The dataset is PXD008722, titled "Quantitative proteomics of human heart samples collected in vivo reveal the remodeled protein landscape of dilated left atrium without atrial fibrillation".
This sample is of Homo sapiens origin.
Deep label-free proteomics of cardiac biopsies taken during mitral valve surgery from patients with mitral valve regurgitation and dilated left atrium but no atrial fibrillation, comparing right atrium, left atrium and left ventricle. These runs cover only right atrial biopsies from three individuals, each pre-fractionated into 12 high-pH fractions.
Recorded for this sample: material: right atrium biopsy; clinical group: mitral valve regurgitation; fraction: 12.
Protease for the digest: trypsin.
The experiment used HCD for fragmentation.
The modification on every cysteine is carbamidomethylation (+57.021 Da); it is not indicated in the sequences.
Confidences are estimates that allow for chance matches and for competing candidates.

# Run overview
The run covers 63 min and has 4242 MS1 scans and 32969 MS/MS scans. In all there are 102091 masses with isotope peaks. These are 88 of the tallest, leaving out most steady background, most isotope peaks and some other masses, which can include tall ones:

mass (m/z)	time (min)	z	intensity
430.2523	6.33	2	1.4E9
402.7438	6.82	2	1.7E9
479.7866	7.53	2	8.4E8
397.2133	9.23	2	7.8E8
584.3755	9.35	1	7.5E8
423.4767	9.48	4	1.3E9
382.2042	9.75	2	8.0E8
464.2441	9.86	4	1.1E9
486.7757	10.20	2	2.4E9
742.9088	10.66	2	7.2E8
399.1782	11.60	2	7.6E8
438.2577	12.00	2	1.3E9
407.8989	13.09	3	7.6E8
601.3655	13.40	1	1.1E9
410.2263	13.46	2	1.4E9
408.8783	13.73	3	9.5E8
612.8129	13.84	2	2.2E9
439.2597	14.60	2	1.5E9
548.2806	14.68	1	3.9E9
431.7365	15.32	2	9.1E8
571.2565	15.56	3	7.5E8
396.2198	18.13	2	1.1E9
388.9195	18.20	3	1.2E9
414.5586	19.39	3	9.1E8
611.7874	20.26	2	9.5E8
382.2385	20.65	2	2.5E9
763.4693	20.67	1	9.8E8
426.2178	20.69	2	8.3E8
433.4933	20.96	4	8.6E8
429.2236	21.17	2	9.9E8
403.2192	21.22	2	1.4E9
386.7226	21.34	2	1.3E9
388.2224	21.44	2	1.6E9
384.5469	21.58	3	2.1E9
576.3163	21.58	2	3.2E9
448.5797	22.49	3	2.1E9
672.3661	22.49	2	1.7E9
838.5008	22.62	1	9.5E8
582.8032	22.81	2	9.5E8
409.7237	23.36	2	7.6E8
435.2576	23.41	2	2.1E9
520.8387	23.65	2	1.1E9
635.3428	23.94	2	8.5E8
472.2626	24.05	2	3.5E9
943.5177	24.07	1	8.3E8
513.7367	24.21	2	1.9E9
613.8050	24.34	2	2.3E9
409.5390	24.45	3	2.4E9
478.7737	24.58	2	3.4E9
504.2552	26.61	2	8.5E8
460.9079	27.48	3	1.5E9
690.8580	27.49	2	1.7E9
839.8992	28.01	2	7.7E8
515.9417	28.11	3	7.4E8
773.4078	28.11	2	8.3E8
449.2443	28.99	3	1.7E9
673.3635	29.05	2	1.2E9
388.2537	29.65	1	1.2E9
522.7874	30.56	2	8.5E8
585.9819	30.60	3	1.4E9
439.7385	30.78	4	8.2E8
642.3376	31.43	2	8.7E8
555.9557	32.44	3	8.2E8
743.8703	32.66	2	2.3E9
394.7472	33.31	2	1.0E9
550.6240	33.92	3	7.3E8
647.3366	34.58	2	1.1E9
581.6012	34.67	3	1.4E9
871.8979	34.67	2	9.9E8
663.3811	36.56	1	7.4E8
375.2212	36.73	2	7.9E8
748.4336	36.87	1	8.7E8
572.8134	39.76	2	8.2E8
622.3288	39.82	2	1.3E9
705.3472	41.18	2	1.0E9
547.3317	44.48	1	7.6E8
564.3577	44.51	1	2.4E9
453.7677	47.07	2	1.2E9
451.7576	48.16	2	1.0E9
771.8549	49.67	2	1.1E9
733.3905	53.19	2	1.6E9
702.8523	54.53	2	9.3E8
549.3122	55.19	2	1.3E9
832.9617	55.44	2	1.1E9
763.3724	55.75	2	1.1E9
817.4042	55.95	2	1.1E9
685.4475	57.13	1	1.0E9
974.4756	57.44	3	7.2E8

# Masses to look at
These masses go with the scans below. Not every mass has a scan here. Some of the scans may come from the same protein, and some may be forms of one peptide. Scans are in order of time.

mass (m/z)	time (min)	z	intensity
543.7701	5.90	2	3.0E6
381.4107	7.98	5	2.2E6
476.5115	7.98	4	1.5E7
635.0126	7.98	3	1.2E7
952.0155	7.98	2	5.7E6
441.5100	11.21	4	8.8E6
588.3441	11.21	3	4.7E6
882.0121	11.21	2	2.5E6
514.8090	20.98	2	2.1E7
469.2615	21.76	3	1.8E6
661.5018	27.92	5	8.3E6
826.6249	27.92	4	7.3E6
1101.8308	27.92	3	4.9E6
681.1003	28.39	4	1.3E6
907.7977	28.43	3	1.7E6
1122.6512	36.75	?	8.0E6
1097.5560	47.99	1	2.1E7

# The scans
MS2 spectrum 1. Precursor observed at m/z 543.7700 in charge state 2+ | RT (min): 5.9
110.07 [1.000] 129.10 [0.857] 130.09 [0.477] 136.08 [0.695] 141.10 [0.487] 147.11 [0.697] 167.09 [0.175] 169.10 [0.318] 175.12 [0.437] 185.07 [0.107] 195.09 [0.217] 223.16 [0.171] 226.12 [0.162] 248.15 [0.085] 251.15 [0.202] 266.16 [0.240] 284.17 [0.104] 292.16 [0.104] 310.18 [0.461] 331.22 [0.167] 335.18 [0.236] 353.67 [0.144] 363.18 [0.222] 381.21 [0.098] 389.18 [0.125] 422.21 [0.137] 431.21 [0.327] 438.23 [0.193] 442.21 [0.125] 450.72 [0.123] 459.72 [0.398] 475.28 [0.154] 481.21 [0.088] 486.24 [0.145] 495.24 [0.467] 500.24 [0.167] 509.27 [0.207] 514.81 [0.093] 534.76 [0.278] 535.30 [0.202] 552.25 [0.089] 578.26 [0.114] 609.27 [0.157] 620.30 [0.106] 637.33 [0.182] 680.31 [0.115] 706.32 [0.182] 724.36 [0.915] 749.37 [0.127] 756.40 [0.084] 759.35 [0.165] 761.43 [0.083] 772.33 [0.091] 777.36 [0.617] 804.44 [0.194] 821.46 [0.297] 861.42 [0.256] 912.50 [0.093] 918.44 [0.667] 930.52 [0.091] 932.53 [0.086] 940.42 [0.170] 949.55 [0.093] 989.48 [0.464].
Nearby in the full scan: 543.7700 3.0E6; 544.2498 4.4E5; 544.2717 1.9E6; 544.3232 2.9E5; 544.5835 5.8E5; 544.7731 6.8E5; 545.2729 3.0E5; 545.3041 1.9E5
Proposed peptide: PAGHSQAGAYK - 99%
Source protein: Isoform 2 of D-glutamate cyclase, mitochondrial (DGLUCY, Q7Z3D6-2) (or a close relative)
Peak assignments: H immonium at 110.07 | y1-H2O at 129.10 | y1-NH3 at 130.09 | Y immonium at 136.08 | a2 at 141.10 | y1 at 147.11 | int. GH-CO at 167.09 | b2 at 169.10 | int. GH at 195.09 | b3 at 226.12 | y2-H2O at 292.16 | y2 at 310.18 | a4 at 335.18 | b8++ at 353.67 | b4 at 363.18 | y3 at 381.21 | b9++ at 389.18 | y8-H2O++ at 422.21 | y8++ at 431.21 | y4 at 438.23 | y9-H2O++ at 450.72 | y9++ at 459.72 | y10-H2O++ at 486.24 | y10++ at 495.24 | y5 at 509.27 | precursor-H2O++ at 534.76 | b6 at 578.26 | y6-NH3 at 620.30 | y6 at 637.33 | b8 at 706.32 | y7 at 724.36 | a9 at 749.37 | b9-H2O at 759.35 | b9 at 777.36 | y8 at 861.42 | y9 at 918.44 | b10 at 940.42 | y10 at 989.48

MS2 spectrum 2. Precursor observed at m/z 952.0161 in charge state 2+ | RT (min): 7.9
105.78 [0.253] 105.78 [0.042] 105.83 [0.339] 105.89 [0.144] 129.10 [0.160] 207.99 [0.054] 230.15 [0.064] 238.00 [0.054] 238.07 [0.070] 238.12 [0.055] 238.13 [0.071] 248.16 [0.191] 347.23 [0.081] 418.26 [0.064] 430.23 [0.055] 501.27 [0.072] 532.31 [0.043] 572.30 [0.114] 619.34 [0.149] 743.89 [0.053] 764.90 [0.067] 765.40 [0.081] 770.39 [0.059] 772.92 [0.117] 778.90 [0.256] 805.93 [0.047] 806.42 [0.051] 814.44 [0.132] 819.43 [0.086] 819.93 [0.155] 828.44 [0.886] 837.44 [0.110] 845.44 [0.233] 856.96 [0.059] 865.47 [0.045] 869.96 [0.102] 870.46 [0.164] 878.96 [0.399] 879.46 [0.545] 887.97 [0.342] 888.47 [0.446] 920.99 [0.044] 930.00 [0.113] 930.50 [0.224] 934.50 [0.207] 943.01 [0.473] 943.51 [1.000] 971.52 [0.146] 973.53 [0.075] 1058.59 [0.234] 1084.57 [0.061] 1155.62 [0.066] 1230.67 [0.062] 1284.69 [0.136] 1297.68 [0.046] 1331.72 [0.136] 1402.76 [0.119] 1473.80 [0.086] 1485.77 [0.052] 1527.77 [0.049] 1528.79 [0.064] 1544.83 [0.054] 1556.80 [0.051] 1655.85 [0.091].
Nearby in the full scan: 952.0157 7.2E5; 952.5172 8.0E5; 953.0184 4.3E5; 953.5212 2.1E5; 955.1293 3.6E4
Proposed peptide: KTEAAATTRKPESNAVTK - 99%
Source protein: Microtubule-associated protein 4 (MAP4, P27816)
Peak assignments: y1-H2O at 129.10 | b2 at 230.15 | y2 at 248.16 | y3 at 347.23 | y4 at 418.26 | b4 at 430.23 | b5 at 501.27 | y5 at 532.31 | b6 at 572.30 | y6 at 619.34 | b15-NH3++ at 770.39 | y15++ at 772.92 | b15++ at 778.90 | b16-H2O++ at 819.43 | b16-NH3++ at 819.93 | b16++ at 828.44 | y16++ at 837.44 | y8 at 845.44 | b17-H2O++ at 869.96 | b17-NH3++ at 870.46 | b17++ at 878.96 | y17-NH3++ at 879.46 | y17++ at 887.97 | y17++ isotope at 888.47 | b9 at 930.50 | precursor-H2O++ at 943.01 | precursor-NH3++ at 943.51 | y9 at 973.53 | b10 at 1058.59 | y11 at 1230.67 | b12 at 1284.69 | y12 at 1331.72 | y13 at 1402.76 | y14 at 1473.80 | b14 at 1485.77 | y15 at 1544.83 | b15 at 1556.80 | b16 at 1655.85

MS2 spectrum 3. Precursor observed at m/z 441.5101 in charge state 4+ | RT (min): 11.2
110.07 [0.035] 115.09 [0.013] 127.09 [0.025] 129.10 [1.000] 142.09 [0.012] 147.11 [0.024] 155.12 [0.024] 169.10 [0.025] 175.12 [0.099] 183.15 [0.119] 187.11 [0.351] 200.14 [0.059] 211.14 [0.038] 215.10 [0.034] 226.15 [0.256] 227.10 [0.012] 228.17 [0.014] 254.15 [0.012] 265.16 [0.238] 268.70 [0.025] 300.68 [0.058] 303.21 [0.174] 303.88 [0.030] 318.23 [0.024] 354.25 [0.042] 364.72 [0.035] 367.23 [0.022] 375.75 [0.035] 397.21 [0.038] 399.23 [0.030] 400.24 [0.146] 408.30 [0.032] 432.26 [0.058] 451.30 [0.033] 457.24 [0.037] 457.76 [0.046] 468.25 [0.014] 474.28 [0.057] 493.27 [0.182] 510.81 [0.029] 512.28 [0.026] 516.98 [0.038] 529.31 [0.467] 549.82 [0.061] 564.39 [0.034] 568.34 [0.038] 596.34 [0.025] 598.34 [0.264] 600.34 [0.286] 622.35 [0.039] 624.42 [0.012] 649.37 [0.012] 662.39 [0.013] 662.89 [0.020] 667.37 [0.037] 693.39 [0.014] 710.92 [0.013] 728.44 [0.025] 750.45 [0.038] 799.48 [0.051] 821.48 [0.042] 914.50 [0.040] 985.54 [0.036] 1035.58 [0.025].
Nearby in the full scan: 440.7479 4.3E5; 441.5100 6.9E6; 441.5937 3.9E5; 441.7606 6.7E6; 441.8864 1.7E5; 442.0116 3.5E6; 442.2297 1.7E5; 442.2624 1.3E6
Proposed peptide: DVKPKPIADAKAPEKR - 99%
Source protein: Microtubule-associated protein 4 (MAP4, P27816)
Peak assignments: int. AP at 169.10 | y1 at 175.12 | int. PI-CO at 183.15 | a2 at 187.11 | int. AK at 200.14 | int. PI at 211.14 | b2 at 215.10 | int. KP at 226.15 | int. PE at 227.10 | int. VK at 228.17 | y4++ at 265.16 | y5++ at 300.68 | y2 at 303.21 | int. KPK at 354.25 | y6++ at 364.72 | int. PIAD at 397.21 | y11+++ at 399.23 | y7++ at 400.24 | y3 at 432.26 | int. KPKP at 451.30 | y8++ at 457.76 | int. PIADA at 468.25 | y13+++ at 474.28 | y9++ at 493.27 | y4-NH3 at 512.28 | y14+++ at 516.98 | y4 at 529.31 | y10++ at 549.82 | b5 at 568.34 | int. PIADAK at 596.34 | y11++ at 598.34 | y5 at 600.34 | int. PKPIAD at 622.35 | y12++ at 662.39 | y12++ isotope at 662.89 | y13++ at 710.92 | y6 at 728.44 | y7 at 799.48 | y8 at 914.50 | y9 at 985.54 | b10 at 1035.58

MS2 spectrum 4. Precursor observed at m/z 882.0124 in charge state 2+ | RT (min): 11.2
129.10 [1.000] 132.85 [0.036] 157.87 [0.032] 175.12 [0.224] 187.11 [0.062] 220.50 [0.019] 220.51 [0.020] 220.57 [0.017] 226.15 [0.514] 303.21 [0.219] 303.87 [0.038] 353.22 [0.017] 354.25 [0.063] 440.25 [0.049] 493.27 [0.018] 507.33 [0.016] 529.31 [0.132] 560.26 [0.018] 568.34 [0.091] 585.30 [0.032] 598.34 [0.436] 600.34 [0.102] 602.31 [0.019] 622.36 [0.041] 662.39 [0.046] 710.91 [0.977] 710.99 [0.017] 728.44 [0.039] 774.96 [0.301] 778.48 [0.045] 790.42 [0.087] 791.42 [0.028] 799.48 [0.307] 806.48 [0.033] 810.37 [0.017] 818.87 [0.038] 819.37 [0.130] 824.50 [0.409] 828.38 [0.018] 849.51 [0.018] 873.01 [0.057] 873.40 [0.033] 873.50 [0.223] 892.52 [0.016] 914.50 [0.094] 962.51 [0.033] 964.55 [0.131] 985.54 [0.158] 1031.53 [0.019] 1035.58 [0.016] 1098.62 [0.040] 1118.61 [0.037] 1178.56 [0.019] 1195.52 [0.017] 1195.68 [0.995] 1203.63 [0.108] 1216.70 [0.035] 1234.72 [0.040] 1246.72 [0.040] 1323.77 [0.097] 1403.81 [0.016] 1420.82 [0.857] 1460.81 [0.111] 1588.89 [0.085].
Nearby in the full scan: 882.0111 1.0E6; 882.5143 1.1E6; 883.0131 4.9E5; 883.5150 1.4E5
Same neutral mass as scan 3, at another charge and at about the same time. Shared peaks include scan 3's y6, y7, y8, y9, y9++, y11++, y12++ and y13++.
Proposed peptide: DVKPKPIADAKAPEKR - 99%
Source protein: Microtubule-associated protein 4 (MAP4, P27816)
Peak assignments: y1 at 175.12 | a2 at 187.11 | int. KP at 226.15 | y2 at 303.21 | int. KPK at 354.25 | b4 at 440.25 | y9++ at 493.27 | int. PKPIA at 507.33 | y4 at 529.31 | b5 at 568.34 | y11++ at 598.34 | y5 at 600.34 | int. PKPIAD at 622.36 | y12++ at 662.39 | y13++ at 710.91 | y6 at 728.44 | y14++ at 774.96 | b7 at 778.48 | y7 at 799.48 | y15++ at 824.50 | b8 at 849.51 | precursor-H2O++ at 873.01 | precursor-NH3++ at 873.50 | y8 at 914.50 | b9 at 964.55 | y9 at 985.54 | b10 at 1035.58 | y10 at 1098.62 | y11 at 1195.68 | b12-H2O at 1216.70 | b12 at 1234.72 | y12 at 1323.77 | y13-NH3 at 1403.81 | y13 at 1420.82 | b14 at 1460.81 | b15 at 1588.89

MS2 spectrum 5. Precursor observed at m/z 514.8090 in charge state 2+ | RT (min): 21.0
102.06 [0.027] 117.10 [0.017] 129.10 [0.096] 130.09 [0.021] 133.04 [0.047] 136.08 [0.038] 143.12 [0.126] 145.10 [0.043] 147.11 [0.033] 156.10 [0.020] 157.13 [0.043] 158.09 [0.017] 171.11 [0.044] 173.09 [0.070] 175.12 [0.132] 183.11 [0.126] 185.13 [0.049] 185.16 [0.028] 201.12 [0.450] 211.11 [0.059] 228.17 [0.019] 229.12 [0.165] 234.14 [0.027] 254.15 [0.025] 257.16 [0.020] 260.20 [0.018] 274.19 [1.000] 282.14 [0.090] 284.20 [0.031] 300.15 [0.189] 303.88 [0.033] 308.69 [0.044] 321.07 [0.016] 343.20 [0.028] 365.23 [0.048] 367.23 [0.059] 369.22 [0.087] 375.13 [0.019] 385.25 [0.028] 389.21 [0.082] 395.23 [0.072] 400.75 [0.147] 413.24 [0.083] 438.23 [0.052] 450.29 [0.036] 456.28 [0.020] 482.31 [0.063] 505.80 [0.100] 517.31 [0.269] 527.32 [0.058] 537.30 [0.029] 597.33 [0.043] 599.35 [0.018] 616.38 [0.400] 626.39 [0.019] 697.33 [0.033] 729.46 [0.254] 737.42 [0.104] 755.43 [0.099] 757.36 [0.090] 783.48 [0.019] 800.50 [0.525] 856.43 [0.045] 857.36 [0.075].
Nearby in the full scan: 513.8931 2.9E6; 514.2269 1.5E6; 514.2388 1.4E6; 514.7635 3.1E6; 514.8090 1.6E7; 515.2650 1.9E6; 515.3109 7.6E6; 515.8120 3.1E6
Proposed peptide: EVALVKDVR - 99%
Source protein: Microtubule-associated protein 4 (MAP4, P27816)
Peak assignments: a1 at 102.06 | int. AL-CO at 157.13 | y1-NH3 at 158.09 | y1 at 175.12 | int. AL at 185.13 | a2 at 201.12 | b2-H2O at 211.11 | int. VK at 228.17 | b2 at 229.12 | y2-NH3 at 257.16 | y2 at 274.19 | b3-H2O at 282.14 | int. VAL at 284.20 | b3 at 300.15 | y5++ at 308.69 | int. VKD at 343.20 | y6++ at 365.23 | a4 at 385.25 | y3 at 389.21 | b4-H2O at 395.23 | y7++ at 400.75 | b4 at 413.24 | y8++ at 450.29 | int. LVKD at 456.28 | precursor-H2O++ at 505.80 | y4 at 517.31 | y5-NH3 at 599.35 | y5 at 616.38 | y6 at 729.46 | b7-H2O at 737.42 | b7 at 755.43 | y7-NH3 at 783.48 | y7 at 800.50
Another precursor seems to contribute: AVCCVGFSK [z=2] - y1 at 147.11 | b2 at 171.11 | y2 at 234.14 | y4 at 438.23 | y5 at 537.30 | y6 at 697.33 | y7 at 857.36

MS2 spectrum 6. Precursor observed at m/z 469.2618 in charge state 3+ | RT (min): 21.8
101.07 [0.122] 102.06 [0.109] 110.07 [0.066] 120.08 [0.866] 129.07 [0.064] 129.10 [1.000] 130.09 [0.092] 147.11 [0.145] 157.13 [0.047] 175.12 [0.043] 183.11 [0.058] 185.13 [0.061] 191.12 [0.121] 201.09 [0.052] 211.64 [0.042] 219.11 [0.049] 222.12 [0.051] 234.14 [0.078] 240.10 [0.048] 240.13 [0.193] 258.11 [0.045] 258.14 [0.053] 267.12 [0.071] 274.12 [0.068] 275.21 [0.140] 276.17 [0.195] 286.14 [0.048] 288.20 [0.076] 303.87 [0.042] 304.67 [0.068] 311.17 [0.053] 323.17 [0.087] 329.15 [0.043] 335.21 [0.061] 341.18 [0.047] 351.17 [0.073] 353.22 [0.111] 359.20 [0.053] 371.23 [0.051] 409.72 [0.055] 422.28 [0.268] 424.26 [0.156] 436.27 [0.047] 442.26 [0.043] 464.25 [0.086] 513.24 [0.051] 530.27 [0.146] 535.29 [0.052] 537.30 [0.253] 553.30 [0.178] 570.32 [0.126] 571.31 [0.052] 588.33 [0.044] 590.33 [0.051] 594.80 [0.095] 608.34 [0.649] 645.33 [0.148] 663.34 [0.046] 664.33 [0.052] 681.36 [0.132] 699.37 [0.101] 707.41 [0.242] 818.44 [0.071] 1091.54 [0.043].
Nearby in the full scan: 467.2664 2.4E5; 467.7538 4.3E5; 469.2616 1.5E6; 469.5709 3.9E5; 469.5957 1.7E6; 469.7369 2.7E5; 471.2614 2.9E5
Proposed peptide: EKIAEQVADFKK - 99%
Source protein: Catenin alpha-3 (CTNNA3, Q9UI47)
Peak assignments: Q immonium at 101.07 | a1 at 102.06 | F immonium at 120.08 | y1-H2O at 129.10 | y1-NH3 at 130.09 | y1 at 147.11 | int. IA-CO at 157.13 | int. IA at 185.13 | int. AE at 201.09 | y3++ at 211.64 | int. EQ-H2O at 240.10 | b2-H2O at 240.13 | int. EQ at 258.11 | b2 at 258.14 | y2 at 275.21 | int. FK at 276.17 | int. VAD at 286.14 | y5++ at 304.67 | int. AEQ at 329.15 | b6-H2O++ at 341.18 | b3-H2O at 353.22 | b3 at 371.23 | y7-NH3++ at 409.72 | y3 at 422.28 | b4-H2O at 424.26 | b4 at 442.26 | y4 at 537.30 | b5-H2O at 553.30 | b5 at 571.31 | y5-H2O at 590.33 | y5 at 608.34 | b6-H2O at 681.36 | b6 at 699.37 | y6 at 707.41 | y7-NH3 at 818.44

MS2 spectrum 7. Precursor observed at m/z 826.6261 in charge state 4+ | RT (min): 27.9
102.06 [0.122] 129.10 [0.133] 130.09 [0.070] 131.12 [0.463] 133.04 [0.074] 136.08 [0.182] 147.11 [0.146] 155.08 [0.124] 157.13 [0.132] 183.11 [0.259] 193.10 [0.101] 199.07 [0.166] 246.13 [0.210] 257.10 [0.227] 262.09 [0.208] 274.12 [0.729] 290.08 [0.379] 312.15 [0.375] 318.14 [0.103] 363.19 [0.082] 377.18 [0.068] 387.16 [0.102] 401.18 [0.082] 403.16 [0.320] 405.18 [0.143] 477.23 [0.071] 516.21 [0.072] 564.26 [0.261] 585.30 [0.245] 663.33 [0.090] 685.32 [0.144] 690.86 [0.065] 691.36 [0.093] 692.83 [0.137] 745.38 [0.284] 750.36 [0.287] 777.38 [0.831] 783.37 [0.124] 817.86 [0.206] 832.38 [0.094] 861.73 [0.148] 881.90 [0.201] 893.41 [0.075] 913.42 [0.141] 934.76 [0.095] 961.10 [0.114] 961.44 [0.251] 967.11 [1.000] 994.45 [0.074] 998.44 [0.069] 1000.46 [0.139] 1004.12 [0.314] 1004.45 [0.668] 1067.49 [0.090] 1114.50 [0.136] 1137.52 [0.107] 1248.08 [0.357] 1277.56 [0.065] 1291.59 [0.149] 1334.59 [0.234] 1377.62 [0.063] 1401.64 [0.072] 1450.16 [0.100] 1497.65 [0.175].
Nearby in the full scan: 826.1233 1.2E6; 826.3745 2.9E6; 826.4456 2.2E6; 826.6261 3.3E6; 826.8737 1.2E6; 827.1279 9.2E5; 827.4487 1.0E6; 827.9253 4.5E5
Proposed peptide: ICEPGYSPTYKQDKHYGYNSYSVSNSEK via the M+2 peak - 99%
Source protein: Cathepsin B (CTSB, P07858)
Peak assignments: E immonium at 102.06 | y1-H2O at 129.10 | y1-NH3 at 130.09 | C(cam) immonium at 133.04 | Y immonium at 136.08 | y1 at 147.11 | int. PG at 155.08 | a2 at 246.13 | int. CE-CO at 262.09 | b2 at 274.12 | int. CE at 290.08 | int. PGY at 318.14 | y3 at 363.19 | b3 at 403.16 | int. PGYS at 405.18 | y4 at 477.23 | y5 at 564.26 | y6 at 663.33 | y7 at 750.36 | y14++ at 817.86 | y21+++ at 832.38 | y15++ at 881.90 | y8 at 913.42 | y24+++ at 934.76 | y25+++ at 967.11 | y17-H2O++ at 994.45 | y9 at 1000.46 | b17-NH3++ at 1004.45 | y18++ at 1067.49 | y10 at 1114.50 | y21++ at 1248.08 | y11 at 1277.56 | y22++ at 1291.59 | y12 at 1334.59 | y24++ at 1401.64 | y25++ at 1450.16 | y13 at 1497.65

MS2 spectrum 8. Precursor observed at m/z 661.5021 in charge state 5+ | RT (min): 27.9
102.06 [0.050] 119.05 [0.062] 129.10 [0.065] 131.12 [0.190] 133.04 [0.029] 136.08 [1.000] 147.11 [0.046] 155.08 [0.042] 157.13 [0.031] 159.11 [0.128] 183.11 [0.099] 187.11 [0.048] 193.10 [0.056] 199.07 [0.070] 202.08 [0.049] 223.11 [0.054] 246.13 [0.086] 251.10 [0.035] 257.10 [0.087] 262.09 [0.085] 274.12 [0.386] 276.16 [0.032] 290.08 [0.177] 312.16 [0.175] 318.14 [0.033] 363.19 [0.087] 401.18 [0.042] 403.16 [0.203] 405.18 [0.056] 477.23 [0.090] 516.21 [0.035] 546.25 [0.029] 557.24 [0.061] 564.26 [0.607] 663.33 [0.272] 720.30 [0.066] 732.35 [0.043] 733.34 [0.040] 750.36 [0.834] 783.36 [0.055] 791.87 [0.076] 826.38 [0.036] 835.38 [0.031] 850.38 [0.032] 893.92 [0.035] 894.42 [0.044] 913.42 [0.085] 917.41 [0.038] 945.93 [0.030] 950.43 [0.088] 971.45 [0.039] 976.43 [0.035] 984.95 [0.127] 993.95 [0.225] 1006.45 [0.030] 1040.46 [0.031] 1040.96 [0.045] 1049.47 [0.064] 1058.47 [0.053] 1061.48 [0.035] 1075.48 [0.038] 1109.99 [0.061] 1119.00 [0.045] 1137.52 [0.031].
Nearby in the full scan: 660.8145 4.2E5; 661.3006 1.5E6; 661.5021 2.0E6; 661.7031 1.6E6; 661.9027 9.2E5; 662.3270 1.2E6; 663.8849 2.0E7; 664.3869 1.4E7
Proposed peptide: ICEPGYSPTYKQDKHYGYNSYSVSNSEK via the M+2 peak - 90%
Source protein: Cathepsin B (CTSB, P07858)
Peak assignments: E immonium at 102.06 | y1-H2O at 129.10 | C(cam) immonium at 133.04 | Y immonium at 136.08 | y1 at 147.11 | int. PG at 155.08 | int. SV-CO at 159.11 | int. SV at 187.11 | int. NS at 202.08 | int. YS-CO at 223.11 | a2 at 246.13 | int. YS at 251.10 | int. CE-CO at 262.09 | b2 at 274.12 | y2 at 276.16 | int. CE at 290.08 | int. PGY at 318.14 | y3 at 363.19 | b3 at 403.16 | int. PGYS at 405.18 | y4 at 477.23 | y5-H2O at 546.25 | b5 at 557.24 | y5 at 564.26 | y6 at 663.33 | b6 at 720.30 | y7-H2O at 732.35 | y7 at 750.36 | b15-H2O++ at 893.92 | b15-H2O++ isotope at 894.42 | y8 at 913.42

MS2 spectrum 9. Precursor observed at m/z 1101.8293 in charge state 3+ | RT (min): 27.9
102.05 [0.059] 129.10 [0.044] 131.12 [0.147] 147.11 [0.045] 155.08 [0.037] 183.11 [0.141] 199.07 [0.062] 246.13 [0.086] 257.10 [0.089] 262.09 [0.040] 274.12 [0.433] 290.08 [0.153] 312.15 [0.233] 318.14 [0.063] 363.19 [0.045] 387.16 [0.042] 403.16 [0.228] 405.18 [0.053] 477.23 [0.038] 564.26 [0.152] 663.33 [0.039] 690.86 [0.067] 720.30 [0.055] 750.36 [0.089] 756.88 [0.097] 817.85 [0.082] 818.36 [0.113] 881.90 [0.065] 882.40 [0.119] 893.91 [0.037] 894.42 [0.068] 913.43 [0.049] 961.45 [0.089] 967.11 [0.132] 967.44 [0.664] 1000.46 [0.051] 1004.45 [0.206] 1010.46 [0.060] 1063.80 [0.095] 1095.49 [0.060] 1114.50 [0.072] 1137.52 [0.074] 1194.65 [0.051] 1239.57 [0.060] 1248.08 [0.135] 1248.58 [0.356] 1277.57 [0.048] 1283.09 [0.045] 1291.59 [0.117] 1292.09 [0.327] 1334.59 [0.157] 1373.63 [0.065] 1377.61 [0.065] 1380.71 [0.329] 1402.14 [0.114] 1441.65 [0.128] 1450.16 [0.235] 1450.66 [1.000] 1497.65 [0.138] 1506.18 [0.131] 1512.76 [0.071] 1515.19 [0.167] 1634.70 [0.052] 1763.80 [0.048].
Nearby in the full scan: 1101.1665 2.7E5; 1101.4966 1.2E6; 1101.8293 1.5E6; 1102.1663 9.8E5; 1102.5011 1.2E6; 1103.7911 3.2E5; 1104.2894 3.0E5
Proposed peptide: ICEPGYSPTYKQ(deam)DKHYGYNSYSVSNSEK via the M+1 peak - 50%; else ICEPGYSPTYKQDKHYGYNSYSVSNSEK via the M+2 peak - 40%
Deamidation and a 13C precursor both add about 1 Da.
Source protein: Cathepsin B (CTSB, P07858)
Peak assignments for the first candidate: E immonium at 102.05 | y1-H2O at 129.10 | y1 at 147.11 | int. PG at 155.08 | a2 at 246.13 | int. CE-CO at 262.09 | b2 at 274.12 | int. CE at 290.08 | int. PGY at 318.14 | y3 at 363.19 | b3 at 403.16 | int. PGYS at 405.18 | y4 at 477.23 | y5 at 564.26 | y6 at 663.33 | b6 at 720.30 | y7 at 750.36 | y14++ at 817.85 | y14++ isotope at 818.36 | y15++ at 881.90 | y15++ isotope at 882.40 | y8 at 913.43 | y25+++ at 967.44 | y9 at 1000.46 | b17-H2O++ at 1004.45 | y26+++ at 1010.46 | y27+++ at 1063.80 | precursor-H2O+++ at 1095.49 | y10 at 1114.50 | y21-H2O++ at 1239.57 | y21++ at 1248.58 | y11 at 1277.57 | y22-H2O++ at 1283.09 | y22++ at 1292.09 | y12 at 1334.59 | y23++ at 1373.63 | y24++ at 1402.14 | y25-H2O++ at 1441.65 | y25++ at 1450.66 | y13 at 1497.65 | y26-H2O++ at 1506.18 | y26++ at 1515.19 | y14 at 1634.70

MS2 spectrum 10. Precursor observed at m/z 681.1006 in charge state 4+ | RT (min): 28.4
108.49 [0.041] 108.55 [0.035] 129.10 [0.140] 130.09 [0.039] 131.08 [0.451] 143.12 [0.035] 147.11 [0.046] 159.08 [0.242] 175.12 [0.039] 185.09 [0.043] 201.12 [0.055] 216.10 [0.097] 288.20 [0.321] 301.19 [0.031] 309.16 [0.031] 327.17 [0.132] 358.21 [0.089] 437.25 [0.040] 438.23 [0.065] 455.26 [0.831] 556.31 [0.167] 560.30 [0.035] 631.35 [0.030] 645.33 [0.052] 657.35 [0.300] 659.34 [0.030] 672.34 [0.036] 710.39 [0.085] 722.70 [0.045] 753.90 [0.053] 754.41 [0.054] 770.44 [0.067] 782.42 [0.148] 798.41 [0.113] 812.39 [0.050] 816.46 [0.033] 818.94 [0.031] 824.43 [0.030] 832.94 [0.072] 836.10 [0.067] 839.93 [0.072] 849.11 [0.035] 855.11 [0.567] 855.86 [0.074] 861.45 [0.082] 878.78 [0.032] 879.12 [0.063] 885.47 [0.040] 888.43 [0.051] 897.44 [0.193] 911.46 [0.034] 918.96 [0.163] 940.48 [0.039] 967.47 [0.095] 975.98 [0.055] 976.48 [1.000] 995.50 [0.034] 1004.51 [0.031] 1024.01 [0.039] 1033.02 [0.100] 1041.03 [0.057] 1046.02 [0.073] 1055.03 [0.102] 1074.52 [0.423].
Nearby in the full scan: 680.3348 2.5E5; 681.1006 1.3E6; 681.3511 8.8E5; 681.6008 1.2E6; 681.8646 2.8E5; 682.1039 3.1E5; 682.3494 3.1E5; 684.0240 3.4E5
Proposed peptide: SAGIARPEEGRPVVSGTGN(deam)DITTPPNK - 99%
Source protein: a variant or close relative of Microtubule-associated protein 4 (MAP4, P27816)
Peak assignments: y1-H2O at 129.10 | y1-NH3 at 130.09 | y2++ at 131.08 | y1 at 147.11 | b2 at 159.08 | b3 at 216.10 | int. PPN at 309.16 | y3 at 358.21 | y4-H2O at 437.25 | y4-NH3 at 438.23 | y4 at 455.26 | y5 at 556.31 | y6 at 657.35 | b14++ at 710.39 | b22+++ at 722.70 | b15++ at 753.90 | b15++ isotope at 754.41 | y7 at 770.44 | b8 at 782.42 | y23+++ at 798.41 | b17-NH3++ at 824.43 | b17++ at 832.94 | y24+++ at 836.10 | y25+++ at 855.11 | b18++ at 861.45 | y26+++ at 878.78 | y26+++ isotope at 879.12 | y8 at 885.47 | b9 at 911.46 | b19++ at 918.96 | b20-H2O++ at 967.47 | b20++ at 976.48 | b21-H2O++ at 1024.01 | b21++ at 1033.02

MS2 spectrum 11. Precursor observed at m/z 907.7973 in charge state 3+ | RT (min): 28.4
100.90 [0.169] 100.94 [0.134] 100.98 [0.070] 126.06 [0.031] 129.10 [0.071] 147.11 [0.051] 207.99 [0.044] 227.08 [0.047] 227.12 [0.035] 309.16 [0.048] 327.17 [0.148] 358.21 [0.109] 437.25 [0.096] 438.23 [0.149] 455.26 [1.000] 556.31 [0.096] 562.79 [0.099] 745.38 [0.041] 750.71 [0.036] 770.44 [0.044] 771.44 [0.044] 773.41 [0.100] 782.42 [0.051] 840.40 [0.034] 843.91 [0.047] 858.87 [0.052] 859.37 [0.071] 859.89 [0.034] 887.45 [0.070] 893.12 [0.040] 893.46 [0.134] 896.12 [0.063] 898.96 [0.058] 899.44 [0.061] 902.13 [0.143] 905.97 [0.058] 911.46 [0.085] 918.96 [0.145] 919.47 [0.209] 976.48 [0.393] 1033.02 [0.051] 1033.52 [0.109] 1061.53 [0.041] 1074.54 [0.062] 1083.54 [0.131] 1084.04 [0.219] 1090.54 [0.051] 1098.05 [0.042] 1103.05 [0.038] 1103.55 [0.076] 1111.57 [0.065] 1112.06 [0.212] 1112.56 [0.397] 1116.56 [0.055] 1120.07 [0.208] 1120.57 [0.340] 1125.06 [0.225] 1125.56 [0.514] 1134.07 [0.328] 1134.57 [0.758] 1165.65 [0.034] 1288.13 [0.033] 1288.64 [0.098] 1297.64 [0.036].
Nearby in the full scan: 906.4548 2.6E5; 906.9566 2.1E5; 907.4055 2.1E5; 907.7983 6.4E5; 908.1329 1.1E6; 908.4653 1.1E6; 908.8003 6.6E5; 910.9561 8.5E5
The same neutral mass as scan 10, at another charge and at about the same time. The peaks in common include scan 10's b9, b19++, b20++, b21++, y1, y3, y4 and y7.
Proposed peptide: SAGIARPEEGRPVVSGTGN(deam)DITTPPNK - 75%
Source protein: a variant or close relative of Microtubule-associated protein 4 (MAP4, P27816), if the peptide is right
Peak assignments: y1-H2O at 129.10 | y1 at 147.11 | int. PPN at 309.16 | y3 at 358.21 | y4-H2O at 437.25 | y4-NH3 at 438.23 | y4 at 455.26 | b11++ at 562.79 | y7 at 770.44 | y7 isotope at 771.44 | b16-H2O++ at 773.41 | b8 at 782.42 | precursor-NH3+++ at 902.13 | y18++ at 905.97 | b9 at 911.46 | b19++ at 918.96 | b19++ isotope at 919.47 | b20++ at 976.48 | b21++ at 1033.02 | b21++ isotope at 1033.52 | b22-H2O++ at 1074.54 | b22++ at 1083.54 | b22++ isotope at 1084.04 | b23-H2O++ at 1125.06 | b23-NH3++ at 1125.56 | b23++ at 1134.07 | b23++ isotope at 1134.57 | b26++ at 1288.13 | b26++ isotope at 1288.64

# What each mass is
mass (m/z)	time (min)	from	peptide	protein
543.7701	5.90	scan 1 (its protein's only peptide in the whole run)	PAGHSQAGAYK	DGLUCY (or a close relative) (rests on one peptide)
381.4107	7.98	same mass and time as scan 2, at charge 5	KTEAAATTRKPESNAVTK	MAP4
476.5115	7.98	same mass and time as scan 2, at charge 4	KTEAAATTRKPESNAVTK	MAP4
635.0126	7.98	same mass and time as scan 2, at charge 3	KTEAAATTRKPESNAVTK	MAP4
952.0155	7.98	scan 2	KTEAAATTRKPESNAVTK	MAP4
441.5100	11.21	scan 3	DVKPKPIADAKAPEKR	MAP4
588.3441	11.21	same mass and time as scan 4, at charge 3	DVKPKPIADAKAPEKR	MAP4
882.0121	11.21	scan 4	DVKPKPIADAKAPEKR	MAP4
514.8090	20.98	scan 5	EVALVKDVR	MAP4
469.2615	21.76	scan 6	EKIAEQVADFKK	CTNNA3
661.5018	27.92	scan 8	ICEPGYSPTYKQDKHYGYNSYSVSNSEK via the M+2 peak	CTSB
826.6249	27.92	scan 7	ICEPGYSPTYKQDKHYGYNSYSVSNSEK via the M+2 peak	CTSB
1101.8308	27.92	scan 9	ICEPGYSPTYKQ(deam)DKHYGYNSYSVSNSEK via the M+1 peak (uncertain)	CTSB
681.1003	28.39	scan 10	SAGIARPEEGRPVVSGTGN(deam)DITTPPNK	a variant or close relative of MAP4
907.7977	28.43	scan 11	SAGIARPEEGRPVVSGTGN(deam)DITTPPNK (uncertain)	a variant or close relative of MAP4, if the peptide is right
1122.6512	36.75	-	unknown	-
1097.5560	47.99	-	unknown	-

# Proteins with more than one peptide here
- Scans 2, 3, 4, 5 and 10: 4 peptides of Microtubule-associated protein 4 (MAP4, P27816) or of its close relatives. Scan 11 may belong here too.